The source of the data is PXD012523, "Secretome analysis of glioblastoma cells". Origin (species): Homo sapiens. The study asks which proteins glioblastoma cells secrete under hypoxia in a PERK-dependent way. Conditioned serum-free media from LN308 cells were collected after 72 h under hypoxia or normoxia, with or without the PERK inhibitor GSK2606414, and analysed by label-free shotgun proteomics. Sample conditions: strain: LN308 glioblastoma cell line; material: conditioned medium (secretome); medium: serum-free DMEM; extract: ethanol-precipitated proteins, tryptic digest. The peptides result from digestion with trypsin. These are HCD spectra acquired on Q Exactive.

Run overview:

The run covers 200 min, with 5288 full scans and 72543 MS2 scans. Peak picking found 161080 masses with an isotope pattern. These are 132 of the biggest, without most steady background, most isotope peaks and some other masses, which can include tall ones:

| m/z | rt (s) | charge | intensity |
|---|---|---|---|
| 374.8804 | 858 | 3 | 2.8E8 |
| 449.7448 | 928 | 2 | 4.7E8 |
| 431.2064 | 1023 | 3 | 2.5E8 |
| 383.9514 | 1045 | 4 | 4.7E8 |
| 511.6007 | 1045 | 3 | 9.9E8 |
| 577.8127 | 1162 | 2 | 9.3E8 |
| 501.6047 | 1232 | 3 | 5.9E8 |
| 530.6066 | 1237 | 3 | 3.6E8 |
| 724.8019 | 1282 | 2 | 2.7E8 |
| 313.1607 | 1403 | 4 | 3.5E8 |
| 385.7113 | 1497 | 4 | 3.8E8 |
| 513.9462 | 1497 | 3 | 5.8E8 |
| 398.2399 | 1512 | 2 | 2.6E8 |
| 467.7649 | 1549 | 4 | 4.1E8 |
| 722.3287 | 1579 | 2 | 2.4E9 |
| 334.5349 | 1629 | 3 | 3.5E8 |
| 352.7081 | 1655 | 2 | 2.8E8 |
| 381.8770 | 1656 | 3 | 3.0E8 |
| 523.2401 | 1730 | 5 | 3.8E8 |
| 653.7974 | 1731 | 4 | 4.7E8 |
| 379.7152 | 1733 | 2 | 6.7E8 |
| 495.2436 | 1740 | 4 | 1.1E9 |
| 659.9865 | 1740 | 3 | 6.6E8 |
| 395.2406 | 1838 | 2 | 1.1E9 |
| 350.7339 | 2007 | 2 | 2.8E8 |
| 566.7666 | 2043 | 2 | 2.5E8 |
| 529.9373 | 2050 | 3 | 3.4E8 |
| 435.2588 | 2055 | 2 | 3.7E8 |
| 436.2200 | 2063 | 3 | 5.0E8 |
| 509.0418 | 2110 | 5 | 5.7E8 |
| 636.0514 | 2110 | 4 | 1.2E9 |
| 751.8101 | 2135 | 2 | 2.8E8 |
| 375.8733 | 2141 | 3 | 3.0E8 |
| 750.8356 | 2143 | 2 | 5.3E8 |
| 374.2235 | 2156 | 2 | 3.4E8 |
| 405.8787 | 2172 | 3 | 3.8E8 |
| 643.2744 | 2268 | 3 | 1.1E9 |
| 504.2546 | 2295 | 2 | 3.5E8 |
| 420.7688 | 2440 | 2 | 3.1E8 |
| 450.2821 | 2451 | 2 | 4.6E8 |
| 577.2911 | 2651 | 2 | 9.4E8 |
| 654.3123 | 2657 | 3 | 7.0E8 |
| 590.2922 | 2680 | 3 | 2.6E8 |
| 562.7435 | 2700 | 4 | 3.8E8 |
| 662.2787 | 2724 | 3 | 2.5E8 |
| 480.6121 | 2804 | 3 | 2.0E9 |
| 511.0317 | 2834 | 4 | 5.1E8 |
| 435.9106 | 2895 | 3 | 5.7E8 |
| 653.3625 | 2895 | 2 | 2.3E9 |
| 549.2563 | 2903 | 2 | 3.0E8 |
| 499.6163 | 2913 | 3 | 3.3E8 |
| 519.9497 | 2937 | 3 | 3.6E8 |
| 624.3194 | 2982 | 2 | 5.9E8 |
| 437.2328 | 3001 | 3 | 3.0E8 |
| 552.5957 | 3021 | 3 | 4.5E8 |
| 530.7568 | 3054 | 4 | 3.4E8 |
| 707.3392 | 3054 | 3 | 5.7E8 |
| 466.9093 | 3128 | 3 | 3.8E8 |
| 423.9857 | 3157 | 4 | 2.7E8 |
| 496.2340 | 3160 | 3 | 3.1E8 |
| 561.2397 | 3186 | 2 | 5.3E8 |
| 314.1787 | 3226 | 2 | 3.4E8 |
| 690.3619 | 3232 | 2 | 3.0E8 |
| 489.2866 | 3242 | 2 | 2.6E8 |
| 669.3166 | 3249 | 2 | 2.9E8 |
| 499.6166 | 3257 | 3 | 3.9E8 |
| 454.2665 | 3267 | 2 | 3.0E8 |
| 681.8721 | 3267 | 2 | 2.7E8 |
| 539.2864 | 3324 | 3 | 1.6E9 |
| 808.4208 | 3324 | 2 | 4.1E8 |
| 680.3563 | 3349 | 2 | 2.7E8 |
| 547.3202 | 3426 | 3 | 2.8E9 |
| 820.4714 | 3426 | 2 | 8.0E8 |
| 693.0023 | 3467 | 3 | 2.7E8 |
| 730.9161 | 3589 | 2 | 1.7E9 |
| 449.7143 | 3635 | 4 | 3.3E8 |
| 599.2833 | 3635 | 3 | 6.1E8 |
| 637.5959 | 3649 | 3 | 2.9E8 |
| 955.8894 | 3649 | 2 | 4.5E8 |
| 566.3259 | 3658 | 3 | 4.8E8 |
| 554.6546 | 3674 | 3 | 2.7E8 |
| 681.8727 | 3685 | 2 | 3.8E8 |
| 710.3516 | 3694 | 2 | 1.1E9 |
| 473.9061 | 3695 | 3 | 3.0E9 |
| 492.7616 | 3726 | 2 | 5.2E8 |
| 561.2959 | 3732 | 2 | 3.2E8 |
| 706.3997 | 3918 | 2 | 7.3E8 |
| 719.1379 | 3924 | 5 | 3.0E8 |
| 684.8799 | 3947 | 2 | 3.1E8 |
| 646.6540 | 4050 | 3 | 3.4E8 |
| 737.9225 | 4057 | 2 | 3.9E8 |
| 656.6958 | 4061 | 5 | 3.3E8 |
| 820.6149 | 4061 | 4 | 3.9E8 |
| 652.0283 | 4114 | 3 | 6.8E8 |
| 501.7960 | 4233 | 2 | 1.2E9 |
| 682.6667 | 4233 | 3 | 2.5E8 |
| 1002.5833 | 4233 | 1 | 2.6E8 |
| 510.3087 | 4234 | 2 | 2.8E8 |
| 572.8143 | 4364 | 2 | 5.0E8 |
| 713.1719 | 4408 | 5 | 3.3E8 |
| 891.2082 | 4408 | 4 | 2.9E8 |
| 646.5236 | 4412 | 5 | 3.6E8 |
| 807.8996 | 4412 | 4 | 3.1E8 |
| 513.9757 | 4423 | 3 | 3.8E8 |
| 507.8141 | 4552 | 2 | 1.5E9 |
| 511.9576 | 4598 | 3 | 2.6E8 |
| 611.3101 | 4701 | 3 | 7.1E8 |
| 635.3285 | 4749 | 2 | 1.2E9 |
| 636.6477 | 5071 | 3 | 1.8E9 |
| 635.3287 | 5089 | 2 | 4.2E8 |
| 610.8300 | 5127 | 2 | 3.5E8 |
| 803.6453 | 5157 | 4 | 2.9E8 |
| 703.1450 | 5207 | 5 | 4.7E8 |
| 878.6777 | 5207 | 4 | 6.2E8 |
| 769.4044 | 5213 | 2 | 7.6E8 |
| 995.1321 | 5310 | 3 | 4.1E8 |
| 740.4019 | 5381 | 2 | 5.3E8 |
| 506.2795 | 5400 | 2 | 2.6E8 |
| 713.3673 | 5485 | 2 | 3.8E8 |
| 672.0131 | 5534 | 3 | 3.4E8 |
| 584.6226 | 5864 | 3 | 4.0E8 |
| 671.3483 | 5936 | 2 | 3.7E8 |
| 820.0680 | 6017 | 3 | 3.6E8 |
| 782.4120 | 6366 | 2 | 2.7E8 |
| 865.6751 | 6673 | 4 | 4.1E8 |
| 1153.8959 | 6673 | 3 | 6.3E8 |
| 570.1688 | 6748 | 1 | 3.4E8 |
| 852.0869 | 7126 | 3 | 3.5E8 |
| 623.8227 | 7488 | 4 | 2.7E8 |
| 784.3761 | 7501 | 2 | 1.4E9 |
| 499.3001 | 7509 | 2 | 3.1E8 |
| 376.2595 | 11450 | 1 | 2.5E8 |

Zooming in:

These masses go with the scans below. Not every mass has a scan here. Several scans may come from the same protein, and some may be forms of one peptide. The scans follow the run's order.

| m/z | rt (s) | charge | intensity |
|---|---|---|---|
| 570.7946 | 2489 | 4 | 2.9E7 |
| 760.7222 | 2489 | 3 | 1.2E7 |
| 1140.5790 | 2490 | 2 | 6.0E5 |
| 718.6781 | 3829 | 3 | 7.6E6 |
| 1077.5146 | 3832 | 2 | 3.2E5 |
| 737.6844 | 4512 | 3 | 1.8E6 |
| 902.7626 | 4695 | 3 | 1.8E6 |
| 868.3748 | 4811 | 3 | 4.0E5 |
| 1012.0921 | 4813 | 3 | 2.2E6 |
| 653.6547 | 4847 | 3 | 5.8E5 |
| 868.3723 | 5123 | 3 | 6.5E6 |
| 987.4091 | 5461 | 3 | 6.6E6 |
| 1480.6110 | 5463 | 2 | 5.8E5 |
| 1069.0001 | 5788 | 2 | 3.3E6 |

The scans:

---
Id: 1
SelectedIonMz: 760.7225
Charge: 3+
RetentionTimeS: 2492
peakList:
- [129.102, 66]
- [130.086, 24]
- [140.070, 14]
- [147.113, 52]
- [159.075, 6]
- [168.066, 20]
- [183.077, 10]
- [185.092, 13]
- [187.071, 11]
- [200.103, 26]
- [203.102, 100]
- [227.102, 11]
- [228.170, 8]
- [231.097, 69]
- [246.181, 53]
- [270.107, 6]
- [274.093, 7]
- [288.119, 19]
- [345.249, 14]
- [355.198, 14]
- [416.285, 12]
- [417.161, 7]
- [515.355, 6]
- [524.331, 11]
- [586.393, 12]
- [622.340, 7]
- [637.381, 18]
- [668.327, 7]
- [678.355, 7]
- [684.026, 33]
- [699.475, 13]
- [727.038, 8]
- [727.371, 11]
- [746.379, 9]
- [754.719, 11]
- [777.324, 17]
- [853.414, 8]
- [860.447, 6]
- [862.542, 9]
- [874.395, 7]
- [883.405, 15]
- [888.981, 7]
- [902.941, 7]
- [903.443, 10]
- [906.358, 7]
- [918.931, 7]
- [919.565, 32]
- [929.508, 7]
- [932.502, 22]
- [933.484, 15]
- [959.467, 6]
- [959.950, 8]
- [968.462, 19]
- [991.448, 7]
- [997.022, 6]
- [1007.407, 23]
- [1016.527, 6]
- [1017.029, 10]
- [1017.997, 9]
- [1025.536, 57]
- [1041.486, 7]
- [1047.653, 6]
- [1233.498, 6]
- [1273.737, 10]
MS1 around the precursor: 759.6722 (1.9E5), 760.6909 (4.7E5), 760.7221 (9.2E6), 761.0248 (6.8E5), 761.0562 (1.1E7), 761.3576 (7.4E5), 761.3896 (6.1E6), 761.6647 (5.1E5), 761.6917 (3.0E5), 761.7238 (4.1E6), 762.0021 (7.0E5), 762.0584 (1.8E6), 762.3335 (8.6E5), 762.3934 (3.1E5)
Best candidate: TEGESC[+57.0215]KNTPEKGYLAVAVVK
Confidence: 0.99
Fragment matches: {"y1-H2O": 129.10, "y1-NH3": 130.09, "y1": 147.11, "int EG-CO": 159.08, "int EG": 187.07, "a2": 203.10, "int PE": 227.10, "y2-H2O": 228.17, "b2": 231.10, "y2": 246.18, "b3-H2O": 270.11, "b3": 288.12, "y3": 345.25, "int PEK": 355.20, "y4": 416.29, "b4": 417.16, "y5": 515.36, "y10^2": 524.33, "y6": 586.39, "y12^2": 637.38, "y19^3": 684.03, "y7": 699.48, "y20^3": 727.04, "y20^3 M+1": 727.37, "precursor-H2O^3": 754.72, "y8": 862.54, "b16-H2O^2": 874.40, "b16^2": 883.41, "y16^2": 888.98, "b8": 906.36, "y9": 919.57, "y17^2": 932.50, "b18-NH3^2": 959.95, "b18^2": 968.46, "y18^2": 997.02, "b9": 1007.41, "y19-H2O^2": 1016.53, "y19-NH3^2": 1017.03, "b19^2": 1018.00, "y19^2": 1025.54, "y10": 1047.65, "b11": 1233.50, "y12": 1273.74}

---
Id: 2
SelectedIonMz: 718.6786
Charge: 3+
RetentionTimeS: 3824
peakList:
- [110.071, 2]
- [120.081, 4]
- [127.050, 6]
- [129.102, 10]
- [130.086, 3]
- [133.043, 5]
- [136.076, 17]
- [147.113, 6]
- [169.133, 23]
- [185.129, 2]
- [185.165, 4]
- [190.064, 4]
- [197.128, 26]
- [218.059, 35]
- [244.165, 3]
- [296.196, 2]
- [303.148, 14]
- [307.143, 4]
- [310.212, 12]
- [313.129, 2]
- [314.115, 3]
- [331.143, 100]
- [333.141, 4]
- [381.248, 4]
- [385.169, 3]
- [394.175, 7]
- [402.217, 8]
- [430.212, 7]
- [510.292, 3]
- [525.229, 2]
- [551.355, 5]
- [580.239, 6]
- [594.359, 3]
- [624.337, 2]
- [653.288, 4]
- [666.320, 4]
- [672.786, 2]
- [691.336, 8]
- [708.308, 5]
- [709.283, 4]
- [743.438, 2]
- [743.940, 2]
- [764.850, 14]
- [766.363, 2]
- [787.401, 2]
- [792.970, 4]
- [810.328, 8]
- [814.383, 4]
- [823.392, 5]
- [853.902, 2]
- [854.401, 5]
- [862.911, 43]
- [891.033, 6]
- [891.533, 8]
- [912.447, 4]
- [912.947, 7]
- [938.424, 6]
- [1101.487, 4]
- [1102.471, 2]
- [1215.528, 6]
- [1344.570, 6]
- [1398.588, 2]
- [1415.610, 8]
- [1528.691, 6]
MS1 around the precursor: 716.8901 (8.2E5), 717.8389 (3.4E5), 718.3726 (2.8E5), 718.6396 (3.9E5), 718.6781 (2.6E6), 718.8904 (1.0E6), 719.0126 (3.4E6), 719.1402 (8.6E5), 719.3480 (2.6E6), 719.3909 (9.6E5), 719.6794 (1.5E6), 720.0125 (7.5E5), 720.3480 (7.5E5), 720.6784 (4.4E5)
Best candidate: C[+57.0215]GLVPVLAENYKTEGESC[+57.0215]K
Confidence: 0.99
Fragment matches: {"y1-H2O": 129.10, "y1-NH3": 130.09, "a1": 133.04, "immonium Y": 136.08, "y1": 147.11, "int VP-CO": 169.13, "int LA": 185.13, "a2": 190.06, "int VP": 197.13, "b2": 218.06, "int VPV": 296.20, "a3": 303.15, "y2": 307.14, "int LVP": 310.21, "b3-H2O": 313.13, "b3": 331.14, "int PVLA": 381.25, "y3": 394.18, "a4": 402.22, "b4": 430.21, "int PVLAE": 510.29, "y5": 580.24, "int PVLAEN": 624.34, "y11^2": 672.79, "y12^2": 708.31, "y6": 709.28, "y13^2": 764.85, "y7": 810.33, "y14^2": 814.38, "y15-H2O^2": 853.90, "y15-NH3^2": 854.40, "y15^2": 862.91, "y16^2": 912.45, "y16^2 M+1": 912.95, "y8": 938.42, "y9": 1101.49, "y10": 1215.53, "y11": 1344.57, "y12-NH3": 1398.59, "y12": 1415.61, "y13": 1528.69}

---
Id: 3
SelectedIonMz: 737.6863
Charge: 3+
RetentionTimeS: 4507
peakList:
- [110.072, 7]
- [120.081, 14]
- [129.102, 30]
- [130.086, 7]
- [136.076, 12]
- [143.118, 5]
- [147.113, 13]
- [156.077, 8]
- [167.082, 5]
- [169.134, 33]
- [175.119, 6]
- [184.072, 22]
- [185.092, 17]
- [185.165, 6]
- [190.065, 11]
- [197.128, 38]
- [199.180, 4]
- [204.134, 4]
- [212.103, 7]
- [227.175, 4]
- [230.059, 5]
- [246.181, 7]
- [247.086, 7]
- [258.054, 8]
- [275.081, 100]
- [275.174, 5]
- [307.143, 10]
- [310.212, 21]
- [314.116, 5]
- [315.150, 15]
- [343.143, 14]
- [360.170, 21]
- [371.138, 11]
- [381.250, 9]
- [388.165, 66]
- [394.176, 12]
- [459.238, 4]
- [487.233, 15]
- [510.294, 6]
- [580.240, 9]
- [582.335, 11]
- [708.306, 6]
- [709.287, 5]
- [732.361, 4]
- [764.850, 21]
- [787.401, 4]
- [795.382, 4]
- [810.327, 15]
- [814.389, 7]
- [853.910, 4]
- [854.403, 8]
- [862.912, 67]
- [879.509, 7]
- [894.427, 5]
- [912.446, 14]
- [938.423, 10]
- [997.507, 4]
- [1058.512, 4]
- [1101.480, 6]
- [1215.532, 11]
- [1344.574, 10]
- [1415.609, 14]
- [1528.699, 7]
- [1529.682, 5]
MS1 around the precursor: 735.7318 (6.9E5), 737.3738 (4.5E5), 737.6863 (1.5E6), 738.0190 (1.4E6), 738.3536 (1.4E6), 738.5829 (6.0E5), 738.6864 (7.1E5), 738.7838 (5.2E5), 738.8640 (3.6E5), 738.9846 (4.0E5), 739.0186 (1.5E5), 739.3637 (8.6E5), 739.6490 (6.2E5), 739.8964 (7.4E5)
Compared with scan 2, the neutral mass is about 57.02 Da heavier. Recurring here: scan 2's y11, y12, y12^2, y13, y13^2, y14^2, y15^2 and y16^2. Moved by the same mass: that scan's b2 to 275.08, b3 to 388.17, b4 to 487.23.
Best candidate: [+57.0215]-C[+57.0215]GLVPVLAENYKTEGESC[+57.0215]K
Confidence: 0.90
Fragment matches: {"y1-H2O": 129.10, "y1-NH3": 130.09, "immonium Y": 136.08, "y1": 147.11, "int VP-CO": 169.13, "a1": 190.07, "int VP": 197.13, "a2": 247.09, "b2": 275.08, "y2": 307.14, "int LVP": 310.21, "a3": 360.17, "int PVLA": 381.25, "b3": 388.17, "y3": 394.18, "a4": 459.24, "b4": 487.23, "int PVLAE": 510.29, "y5": 580.24, "y12^2": 708.31, "y6": 709.29, "y13^2": 764.85, "y7": 810.33, "y14^2": 814.39, "y15-H2O^2": 853.91, "y15-NH3^2": 854.40, "y15^2": 862.91, "y16^2": 912.45, "y8": 938.42, "y18^2": 997.51, "y9": 1101.48, "y10": 1215.53, "y11": 1344.57, "y12": 1415.61, "y13": 1528.70}

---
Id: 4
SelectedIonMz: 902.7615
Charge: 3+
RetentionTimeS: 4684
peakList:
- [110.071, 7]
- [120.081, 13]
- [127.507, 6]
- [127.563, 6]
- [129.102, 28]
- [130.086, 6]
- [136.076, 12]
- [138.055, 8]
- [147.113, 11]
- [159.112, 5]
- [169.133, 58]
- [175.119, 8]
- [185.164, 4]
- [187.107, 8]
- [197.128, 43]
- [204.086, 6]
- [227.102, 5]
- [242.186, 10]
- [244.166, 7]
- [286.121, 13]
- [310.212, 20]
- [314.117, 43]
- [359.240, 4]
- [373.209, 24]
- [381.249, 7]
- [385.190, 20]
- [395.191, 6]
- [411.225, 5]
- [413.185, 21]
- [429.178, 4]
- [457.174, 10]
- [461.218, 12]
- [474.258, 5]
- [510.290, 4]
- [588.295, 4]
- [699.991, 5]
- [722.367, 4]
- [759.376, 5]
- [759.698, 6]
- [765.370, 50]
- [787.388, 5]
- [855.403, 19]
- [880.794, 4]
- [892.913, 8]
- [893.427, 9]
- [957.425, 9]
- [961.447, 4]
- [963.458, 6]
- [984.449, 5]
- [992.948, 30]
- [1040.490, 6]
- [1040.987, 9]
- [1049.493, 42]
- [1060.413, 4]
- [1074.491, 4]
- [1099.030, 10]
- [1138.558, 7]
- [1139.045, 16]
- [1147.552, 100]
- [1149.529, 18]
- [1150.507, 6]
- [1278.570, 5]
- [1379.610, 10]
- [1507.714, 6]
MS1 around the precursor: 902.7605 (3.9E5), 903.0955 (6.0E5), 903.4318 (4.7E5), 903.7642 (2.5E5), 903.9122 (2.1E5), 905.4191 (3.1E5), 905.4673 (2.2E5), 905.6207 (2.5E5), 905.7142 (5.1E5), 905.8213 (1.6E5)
Best candidate: unknown

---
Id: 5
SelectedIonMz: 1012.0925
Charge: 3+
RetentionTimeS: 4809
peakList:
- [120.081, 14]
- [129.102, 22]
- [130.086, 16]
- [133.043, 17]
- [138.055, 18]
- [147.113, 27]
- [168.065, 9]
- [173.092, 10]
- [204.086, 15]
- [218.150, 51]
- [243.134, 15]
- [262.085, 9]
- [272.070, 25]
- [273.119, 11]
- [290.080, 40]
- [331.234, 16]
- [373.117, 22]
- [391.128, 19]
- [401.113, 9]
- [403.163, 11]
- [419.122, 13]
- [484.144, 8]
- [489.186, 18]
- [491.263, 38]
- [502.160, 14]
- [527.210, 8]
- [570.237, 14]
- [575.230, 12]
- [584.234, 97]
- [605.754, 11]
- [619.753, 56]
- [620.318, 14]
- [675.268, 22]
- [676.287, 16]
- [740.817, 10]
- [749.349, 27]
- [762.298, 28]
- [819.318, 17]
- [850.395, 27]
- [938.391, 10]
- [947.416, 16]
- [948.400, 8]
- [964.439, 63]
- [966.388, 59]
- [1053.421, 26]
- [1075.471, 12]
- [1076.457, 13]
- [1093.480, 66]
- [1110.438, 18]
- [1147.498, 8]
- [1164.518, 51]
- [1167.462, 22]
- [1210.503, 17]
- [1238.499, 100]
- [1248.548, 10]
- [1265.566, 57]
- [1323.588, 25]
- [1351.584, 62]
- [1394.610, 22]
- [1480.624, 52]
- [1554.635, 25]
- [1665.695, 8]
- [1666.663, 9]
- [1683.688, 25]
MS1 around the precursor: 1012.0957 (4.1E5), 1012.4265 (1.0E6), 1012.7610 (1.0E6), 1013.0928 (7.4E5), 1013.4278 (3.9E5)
Best candidate: [+57.0215]-C[+57.0215]DRWSGFSGGAIEC[+57.0215]ETAENTEEC[+57.0215]IAK
Confidence: 0.70
Alternative assignments: anything else (0.30)
Fragment matches: {"immonium F": 120.08, "y1-H2O": 129.10, "y1-NH3": 130.09, "immonium C(cam)": 133.04, "y1": 147.11, "int TA": 173.09, "y2": 218.15, "int IE": 243.13, "int EC[+57.0215]-CO": 262.09, "int EC[+57.0215]-H2O": 272.07, "int SGGA": 273.12, "int EC[+57.0215]": 290.08, "y3": 331.23, "int C[+57.0215]ET-H2O": 373.12, "int C[+57.0215]ET": 391.13, "int EC[+57.0215]E-H2O": 401.11, "int IEC[+57.0215]": 403.16, "int EC[+57.0215]E": 419.12, "b3": 489.19, "y4": 491.26, "b8^2": 527.21, "b10-H2O^2": 575.23, "b10^2": 584.23, "b11^2": 619.75, "b4": 675.27, "b13^2": 740.82, "y6": 749.35, "b5": 762.30, "b6": 819.32, "y7": 850.40, "a7": 938.39, "y8-NH3": 947.42, "y8": 964.44, "b7": 966.39, "b8": 1053.42, "y9-H2O": 1075.47, "y9-NH3": 1076.46, "y9": 1093.48, "b9": 1110.44, "y10-NH3": 1147.50, "y10": 1164.52, "b10": 1167.46, "a11": 1210.50, "b11": 1238.50, "y11-NH3": 1248.55, "y11": 1265.57, "a12": 1323.59, "b12": 1351.58, "y12": 1394.61, "b13": 1480.62, "y13": 1554.64, "y14-NH3": 1666.66, "y14": 1683.69}

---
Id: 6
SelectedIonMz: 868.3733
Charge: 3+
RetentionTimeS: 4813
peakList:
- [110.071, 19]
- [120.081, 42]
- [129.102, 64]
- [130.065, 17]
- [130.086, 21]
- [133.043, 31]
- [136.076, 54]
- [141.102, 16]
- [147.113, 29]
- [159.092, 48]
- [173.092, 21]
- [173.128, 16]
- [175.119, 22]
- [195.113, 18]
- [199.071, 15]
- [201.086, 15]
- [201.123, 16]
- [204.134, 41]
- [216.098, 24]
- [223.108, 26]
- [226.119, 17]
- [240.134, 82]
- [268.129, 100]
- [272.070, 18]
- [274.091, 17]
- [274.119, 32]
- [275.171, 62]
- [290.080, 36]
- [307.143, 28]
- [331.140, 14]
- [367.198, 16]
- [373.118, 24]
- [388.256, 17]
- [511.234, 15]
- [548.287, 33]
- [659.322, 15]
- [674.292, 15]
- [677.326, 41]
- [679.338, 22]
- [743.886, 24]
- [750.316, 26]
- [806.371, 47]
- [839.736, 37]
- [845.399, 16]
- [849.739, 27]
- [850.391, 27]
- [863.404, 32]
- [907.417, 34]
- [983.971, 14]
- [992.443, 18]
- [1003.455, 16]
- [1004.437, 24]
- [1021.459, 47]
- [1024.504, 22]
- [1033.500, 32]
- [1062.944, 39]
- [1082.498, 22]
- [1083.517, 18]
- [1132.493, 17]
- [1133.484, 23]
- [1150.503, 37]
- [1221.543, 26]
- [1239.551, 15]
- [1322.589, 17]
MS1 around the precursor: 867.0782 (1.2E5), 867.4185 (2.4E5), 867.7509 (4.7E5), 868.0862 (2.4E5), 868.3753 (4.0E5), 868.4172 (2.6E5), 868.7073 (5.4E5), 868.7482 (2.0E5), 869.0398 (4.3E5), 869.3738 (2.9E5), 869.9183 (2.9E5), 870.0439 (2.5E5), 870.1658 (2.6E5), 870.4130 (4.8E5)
Best candidate: no peptide assigned

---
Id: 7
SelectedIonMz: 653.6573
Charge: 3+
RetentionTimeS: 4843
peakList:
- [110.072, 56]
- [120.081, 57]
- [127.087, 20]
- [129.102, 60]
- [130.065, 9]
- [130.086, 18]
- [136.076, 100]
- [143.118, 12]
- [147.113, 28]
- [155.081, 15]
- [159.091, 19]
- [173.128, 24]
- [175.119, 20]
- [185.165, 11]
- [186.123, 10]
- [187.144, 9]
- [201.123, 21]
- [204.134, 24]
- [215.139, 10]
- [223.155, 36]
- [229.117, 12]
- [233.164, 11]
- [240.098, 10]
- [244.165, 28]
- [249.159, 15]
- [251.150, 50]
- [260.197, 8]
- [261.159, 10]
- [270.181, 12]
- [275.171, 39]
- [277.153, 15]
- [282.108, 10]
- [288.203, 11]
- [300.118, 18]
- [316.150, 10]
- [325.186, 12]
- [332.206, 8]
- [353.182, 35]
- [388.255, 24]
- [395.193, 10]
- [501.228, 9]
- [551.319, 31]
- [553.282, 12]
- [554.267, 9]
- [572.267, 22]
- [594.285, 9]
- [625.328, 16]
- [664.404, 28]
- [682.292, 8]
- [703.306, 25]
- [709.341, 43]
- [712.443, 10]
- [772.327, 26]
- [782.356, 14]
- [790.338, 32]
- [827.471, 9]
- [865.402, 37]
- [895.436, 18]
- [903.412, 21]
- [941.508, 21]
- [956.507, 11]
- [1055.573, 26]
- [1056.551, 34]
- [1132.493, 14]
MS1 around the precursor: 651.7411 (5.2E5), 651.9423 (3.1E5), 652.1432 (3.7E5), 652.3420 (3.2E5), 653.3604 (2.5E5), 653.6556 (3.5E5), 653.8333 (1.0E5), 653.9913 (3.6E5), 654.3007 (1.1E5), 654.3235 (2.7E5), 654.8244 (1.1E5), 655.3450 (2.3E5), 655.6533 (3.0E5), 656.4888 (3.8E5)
Best candidate: KGEADAMSLDGGYLYIAGK
Confidence: 0.99
Fragment matches: {"y1-H2O": 129.10, "y1-NH3": 130.09, "immonium Y": 136.08, "y1": 147.11, "b2": 186.12, "y2": 204.13, "y3": 275.17, "int SLD": 316.15, "y4": 388.26, "b5": 501.23, "y5": 551.32, "b6": 572.27, "y6": 664.40, "b7": 703.31, "b8-H2O": 772.33, "b8": 790.34, "y7": 827.47, "y9": 941.51, "b12": 1132.49}

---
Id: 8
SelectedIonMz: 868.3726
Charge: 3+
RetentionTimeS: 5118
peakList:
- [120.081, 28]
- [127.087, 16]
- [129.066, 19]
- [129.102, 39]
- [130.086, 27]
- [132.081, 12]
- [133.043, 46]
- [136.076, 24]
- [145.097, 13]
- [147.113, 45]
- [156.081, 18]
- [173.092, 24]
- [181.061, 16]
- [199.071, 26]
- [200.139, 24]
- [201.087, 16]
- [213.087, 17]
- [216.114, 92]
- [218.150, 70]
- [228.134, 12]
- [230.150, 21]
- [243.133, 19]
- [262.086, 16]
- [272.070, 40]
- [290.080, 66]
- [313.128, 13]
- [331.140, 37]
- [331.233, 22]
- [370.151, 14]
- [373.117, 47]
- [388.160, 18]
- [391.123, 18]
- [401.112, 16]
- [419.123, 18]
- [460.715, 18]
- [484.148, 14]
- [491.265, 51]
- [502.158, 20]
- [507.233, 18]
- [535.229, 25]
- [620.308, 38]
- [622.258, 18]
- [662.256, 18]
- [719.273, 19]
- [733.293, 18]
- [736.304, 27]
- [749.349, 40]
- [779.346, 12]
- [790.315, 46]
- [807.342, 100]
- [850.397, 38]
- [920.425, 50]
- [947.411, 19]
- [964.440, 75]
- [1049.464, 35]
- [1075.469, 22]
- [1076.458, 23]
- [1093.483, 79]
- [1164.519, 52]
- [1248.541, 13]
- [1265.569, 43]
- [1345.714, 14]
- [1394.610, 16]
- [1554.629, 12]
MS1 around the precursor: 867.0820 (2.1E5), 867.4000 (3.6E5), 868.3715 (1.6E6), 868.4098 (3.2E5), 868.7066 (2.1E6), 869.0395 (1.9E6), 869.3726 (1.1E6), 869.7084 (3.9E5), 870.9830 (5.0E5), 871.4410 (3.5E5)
Best candidate: [+57.0215]-WSGFSGGAIEC[+57.0215]ETAENTEEC[+57.0215]IAK
Confidence: 0.65
Alternative assignments: anything else (0.35)
Fragment matches: {"immonium F": 120.08, "int GA": 129.07, "y1-H2O": 129.10, "y1-NH3": 130.09, "immonium C(cam)": 133.04, "int TA-CO": 145.10, "y1": 147.11, "int TA": 173.09, "y2-H2O": 200.14, "int AE": 201.09, "a1": 216.11, "y2": 218.15, "int IE": 243.13, "int EC[+57.0215]-CO": 262.09, "int EC[+57.0215]-H2O": 272.07, "int EC[+57.0215]": 290.08, "b2-H2O": 313.13, "b2": 331.14, "y3": 331.23, "b3-H2O": 370.15, "b3": 388.16, "int EC[+57.0215]E-H2O": 401.11, "int EC[+57.0215]E": 419.12, "y4": 491.27, "a4": 507.23, "b4": 535.23, "y5": 620.31, "b5": 622.26, "b7": 736.30, "y6": 749.35, "a8": 779.35, "b8": 807.34, "y7": 850.40, "b9": 920.43, "y8-NH3": 947.41, "y8": 964.44, "b10": 1049.46, "y9-H2O": 1075.47, "y9-NH3": 1076.46, "y9": 1093.48, "y10": 1164.52, "y11-NH3": 1248.54, "y11": 1265.57, "y12": 1394.61, "y13": 1554.63}

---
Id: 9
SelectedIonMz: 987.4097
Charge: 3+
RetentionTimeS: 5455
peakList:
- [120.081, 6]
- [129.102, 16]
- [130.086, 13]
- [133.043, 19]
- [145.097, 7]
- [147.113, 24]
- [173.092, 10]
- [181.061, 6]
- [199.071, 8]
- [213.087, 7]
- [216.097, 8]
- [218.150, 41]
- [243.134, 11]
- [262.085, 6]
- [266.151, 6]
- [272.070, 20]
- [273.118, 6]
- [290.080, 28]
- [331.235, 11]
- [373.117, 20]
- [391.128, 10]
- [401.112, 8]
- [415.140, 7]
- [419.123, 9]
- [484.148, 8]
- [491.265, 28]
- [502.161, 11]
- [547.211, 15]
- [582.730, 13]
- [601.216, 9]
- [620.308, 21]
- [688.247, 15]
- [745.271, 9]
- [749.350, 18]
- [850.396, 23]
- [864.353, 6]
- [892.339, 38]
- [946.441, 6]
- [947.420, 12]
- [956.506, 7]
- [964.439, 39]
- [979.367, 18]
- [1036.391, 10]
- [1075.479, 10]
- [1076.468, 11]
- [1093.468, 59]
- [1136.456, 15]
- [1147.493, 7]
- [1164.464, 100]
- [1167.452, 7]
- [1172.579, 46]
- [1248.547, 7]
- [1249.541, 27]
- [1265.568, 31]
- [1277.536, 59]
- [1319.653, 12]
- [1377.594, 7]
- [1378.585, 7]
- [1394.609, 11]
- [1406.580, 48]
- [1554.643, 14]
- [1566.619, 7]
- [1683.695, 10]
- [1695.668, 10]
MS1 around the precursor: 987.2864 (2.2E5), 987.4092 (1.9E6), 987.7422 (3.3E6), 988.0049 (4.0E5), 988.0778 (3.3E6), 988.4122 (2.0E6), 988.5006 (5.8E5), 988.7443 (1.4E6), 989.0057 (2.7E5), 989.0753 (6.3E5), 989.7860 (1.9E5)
Best candidate: C[+39.9949]DRWSGFSGGAIEC[+57.0215]ETAENTEEC[+57.0215]IAK
Confidence: 0.70
Alternative assignments: anything else (0.30)
Fragment matches: {"immonium F": 120.08, "y1-H2O": 129.10, "y1-NH3": 130.09, "immonium C(cam)": 133.04, "int TA-CO": 145.10, "y1": 147.11, "int TA": 173.09, "b3-H2O^2": 199.07, "int NT": 216.10, "y2": 218.15, "int IE": 243.13, "int EC[+57.0215]-CO": 262.09, "int EC[+57.0215]-H2O": 272.07, "int SGGA": 273.12, "int EC[+57.0215]": 290.08, "y3": 331.24, "int C[+57.0215]ET-H2O": 373.12, "int C[+57.0215]ET": 391.13, "int EC[+57.0215]E-H2O": 401.11, "b3": 415.14, "int EC[+57.0215]E": 419.12, "y4": 491.27, "b10^2": 547.21, "b11^2": 582.73, "b4": 601.22, "y5": 620.31, "b5": 688.25, "b6": 745.27, "y6": 749.35, "y7": 850.40, "b7": 892.34, "y8-H2O": 946.44, "y8-NH3": 947.42, "y8": 964.44, "b8": 979.37, "b9": 1036.39, "y9-H2O": 1075.48, "y9-NH3": 1076.47, "a11": 1136.46, "y10-NH3": 1147.49, "b11": 1164.46, "y11-NH3": 1248.55, "a12": 1249.54, "y11": 1265.57, "b12": 1277.54, "y12-NH3": 1377.59, "a13": 1378.59, "y12": 1394.61, "b13": 1406.58, "y13": 1554.64, "b14": 1566.62, "y14": 1683.70, "b15": 1695.67}

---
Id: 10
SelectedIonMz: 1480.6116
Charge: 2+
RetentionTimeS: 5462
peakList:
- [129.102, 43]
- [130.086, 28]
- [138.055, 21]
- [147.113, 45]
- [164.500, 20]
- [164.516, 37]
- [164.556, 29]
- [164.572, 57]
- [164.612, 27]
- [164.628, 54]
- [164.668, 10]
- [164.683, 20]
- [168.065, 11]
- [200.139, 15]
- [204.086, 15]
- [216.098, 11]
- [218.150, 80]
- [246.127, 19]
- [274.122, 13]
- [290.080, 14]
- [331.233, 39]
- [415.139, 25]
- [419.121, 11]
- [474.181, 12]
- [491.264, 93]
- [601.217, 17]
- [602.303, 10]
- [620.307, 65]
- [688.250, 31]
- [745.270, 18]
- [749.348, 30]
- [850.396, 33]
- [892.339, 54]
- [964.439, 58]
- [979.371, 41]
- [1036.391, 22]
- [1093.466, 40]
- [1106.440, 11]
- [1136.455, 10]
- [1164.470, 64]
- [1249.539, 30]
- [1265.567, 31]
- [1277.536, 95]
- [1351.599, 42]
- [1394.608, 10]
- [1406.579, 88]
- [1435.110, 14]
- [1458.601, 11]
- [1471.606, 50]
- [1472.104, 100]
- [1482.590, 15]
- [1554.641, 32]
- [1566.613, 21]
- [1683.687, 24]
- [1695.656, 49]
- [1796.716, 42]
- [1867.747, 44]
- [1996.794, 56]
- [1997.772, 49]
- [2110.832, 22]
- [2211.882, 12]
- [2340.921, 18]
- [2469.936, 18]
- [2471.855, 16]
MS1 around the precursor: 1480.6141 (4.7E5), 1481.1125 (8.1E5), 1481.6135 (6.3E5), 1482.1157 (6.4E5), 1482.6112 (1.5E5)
Best candidate: C[+39.9949]DRWSGFSGGAIEC[+57.0215]ETAENTEEC[+57.0215]IAK
Confidence: 0.70
Alternative assignments: anything else (0.30)
Fragment matches: {"y1-H2O": 129.10, "y1-NH3": 130.09, "y1": 147.11, "y2-H2O": 200.14, "int NT": 216.10, "y2": 218.15, "int C[+57.0215]I-CO": 246.13, "int C[+57.0215]I": 274.12, "int EC[+57.0215]": 290.08, "y3": 331.23, "b3": 415.14, "int EC[+57.0215]E": 419.12, "int ENTE": 474.18, "y4": 491.26, "b4": 601.22, "y5-H2O": 602.30, "y5": 620.31, "b5": 688.25, "b6": 745.27, "y6": 749.35, "y7": 850.40, "b7": 892.34, "y8": 964.44, "b8": 979.37, "b9": 1036.39, "b20^2": 1106.44, "a12": 1249.54, "y11": 1265.57, "b12": 1277.54, "y24^2": 1351.60, "y12": 1394.61, "b13": 1406.58, "precursor-H2O^2": 1471.61, "precursor-NH3^2": 1472.10, "y13": 1554.64, "b14": 1566.61, "y14": 1683.69, "b15": 1695.66, "b16": 1796.72, "b17": 1867.75, "b18": 1996.79, "b19": 2110.83, "b20": 2211.88, "b21": 2340.92, "b22": 2469.94}

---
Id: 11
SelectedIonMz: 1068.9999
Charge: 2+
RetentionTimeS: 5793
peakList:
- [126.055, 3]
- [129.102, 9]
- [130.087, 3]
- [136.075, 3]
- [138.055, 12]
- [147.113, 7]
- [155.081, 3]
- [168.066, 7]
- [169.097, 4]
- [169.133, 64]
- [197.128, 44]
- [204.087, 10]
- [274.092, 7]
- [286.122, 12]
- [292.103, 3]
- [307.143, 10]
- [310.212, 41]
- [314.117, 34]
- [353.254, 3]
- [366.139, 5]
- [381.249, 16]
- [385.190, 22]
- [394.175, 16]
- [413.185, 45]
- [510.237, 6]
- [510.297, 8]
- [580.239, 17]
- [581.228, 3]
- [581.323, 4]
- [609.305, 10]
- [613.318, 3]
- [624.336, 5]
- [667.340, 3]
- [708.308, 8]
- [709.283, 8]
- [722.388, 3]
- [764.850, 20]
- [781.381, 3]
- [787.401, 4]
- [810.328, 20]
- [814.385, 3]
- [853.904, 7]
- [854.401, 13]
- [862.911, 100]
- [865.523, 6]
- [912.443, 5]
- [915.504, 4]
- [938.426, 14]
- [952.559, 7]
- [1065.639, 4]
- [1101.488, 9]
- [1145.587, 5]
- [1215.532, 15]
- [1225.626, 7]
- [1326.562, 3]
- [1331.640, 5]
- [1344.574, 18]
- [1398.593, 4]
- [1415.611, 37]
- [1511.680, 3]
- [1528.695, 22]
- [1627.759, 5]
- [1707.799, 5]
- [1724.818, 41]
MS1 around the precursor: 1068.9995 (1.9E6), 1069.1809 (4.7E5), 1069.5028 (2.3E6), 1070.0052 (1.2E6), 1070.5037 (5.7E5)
Against scan 2, the neutral mass is about 17.03 Da lighter. The peaks in common include scan 2's y11, y12, y12^2, y13, y13^2, y14^2, y15^2 and y16^2. Shifted by that mass: scan 2's b3 to 314.12, b4 to 413.19.
Best candidate: C[+39.9949]GLVPVLAENYKTEGESC[+57.0215]K
Confidence: 0.70
Alternative assignments: anything else (0.30)
Fragment matches: {"y1-H2O": 129.10, "y1-NH3": 130.09, "immonium Y": 136.08, "y1": 147.11, "int VP-CO": 169.13, "int VP": 197.13, "a3": 286.12, "y2": 307.14, "int LVP": 310.21, "b3": 314.12, "int PVLA": 381.25, "a4": 385.19, "y3": 394.18, "b4": 413.19, "b5": 510.24, "y5": 580.24, "b6": 609.31, "int PVLAEN": 624.34, "y12^2": 708.31, "y6": 709.28, "b7": 722.39, "y13^2": 764.85, "y7": 810.33, "y14^2": 814.39, "y15-H2O^2": 853.90, "y15-NH3^2": 854.40, "y15^2": 862.91, "y16^2": 912.44, "y8": 938.43, "y9": 1101.49, "y10": 1215.53, "y11-H2O": 1326.56, "y11": 1344.57, "y12-NH3": 1398.59, "y12": 1415.61, "y13-NH3": 1511.68, "y13": 1528.70, "y14": 1627.76, "y15-NH3": 1707.80, "y15": 1724.82}

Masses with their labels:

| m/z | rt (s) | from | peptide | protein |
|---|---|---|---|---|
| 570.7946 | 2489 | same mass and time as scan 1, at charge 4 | TEGESC[+57.0215]KNTPEKGYLAVAVVK | TF of Bos taurus, a contaminant |
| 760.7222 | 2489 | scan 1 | TEGESC[+57.0215]KNTPEKGYLAVAVVK | TF of Bos taurus, a contaminant |
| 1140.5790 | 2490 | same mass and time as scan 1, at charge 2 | TEGESC[+57.0215]KNTPEKGYLAVAVVK | TF of Bos taurus, a contaminant |
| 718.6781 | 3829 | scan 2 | C[+57.0215]GLVPVLAENYKTEGESC[+57.0215]K | TF of Bos taurus, a contaminant |
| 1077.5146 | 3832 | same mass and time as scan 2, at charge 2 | C[+57.0215]GLVPVLAENYKTEGESC[+57.0215]K | TF of Bos taurus, a contaminant |
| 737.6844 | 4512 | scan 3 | [+57.0215]-C[+57.0215]GLVPVLAENYKTEGESC[+57.0215]K | TF of Bos taurus, a contaminant |
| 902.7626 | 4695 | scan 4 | unknown | - |
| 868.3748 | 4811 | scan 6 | unknown | - |
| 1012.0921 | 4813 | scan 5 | [+57.0215]-C[+57.0215]DRWSGFSGGAIEC[+57.0215]ETAENTEEC[+57.0215]IAK (uncertain) | TF of Bos taurus, a contaminant, if the peptide is right |
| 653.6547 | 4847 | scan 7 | KGEADAMSLDGGYLYIAGK | TF of Bos taurus, a contaminant |
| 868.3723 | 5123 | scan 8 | [+57.0215]-WSGFSGGAIEC[+57.0215]ETAENTEEC[+57.0215]IAK (uncertain) | TF of Bos taurus, a contaminant, if the peptide is right |
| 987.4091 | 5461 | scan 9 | C[+39.9949]DRWSGFSGGAIEC[+57.0215]ETAENTEEC[+57.0215]IAK (uncertain) | TF of Bos taurus, a contaminant, if the peptide is right |
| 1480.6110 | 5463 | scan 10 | C[+39.9949]DRWSGFSGGAIEC[+57.0215]ETAENTEEC[+57.0215]IAK (uncertain) | TF of Bos taurus, a contaminant, if the peptide is right |
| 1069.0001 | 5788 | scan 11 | C[+39.9949]GLVPVLAENYKTEGESC[+57.0215]K (uncertain) | TF of Bos taurus, a contaminant, if the peptide is right |

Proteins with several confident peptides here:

- Scans 1, 2, 3 and 7: 3 peptides of Serotransferrin (TF, Q29443, Bos taurus), a common contaminant. These scans cover residues 405-456 of its 704 residues. Scans 5, 8, 9, 10 and 11 may belong here too.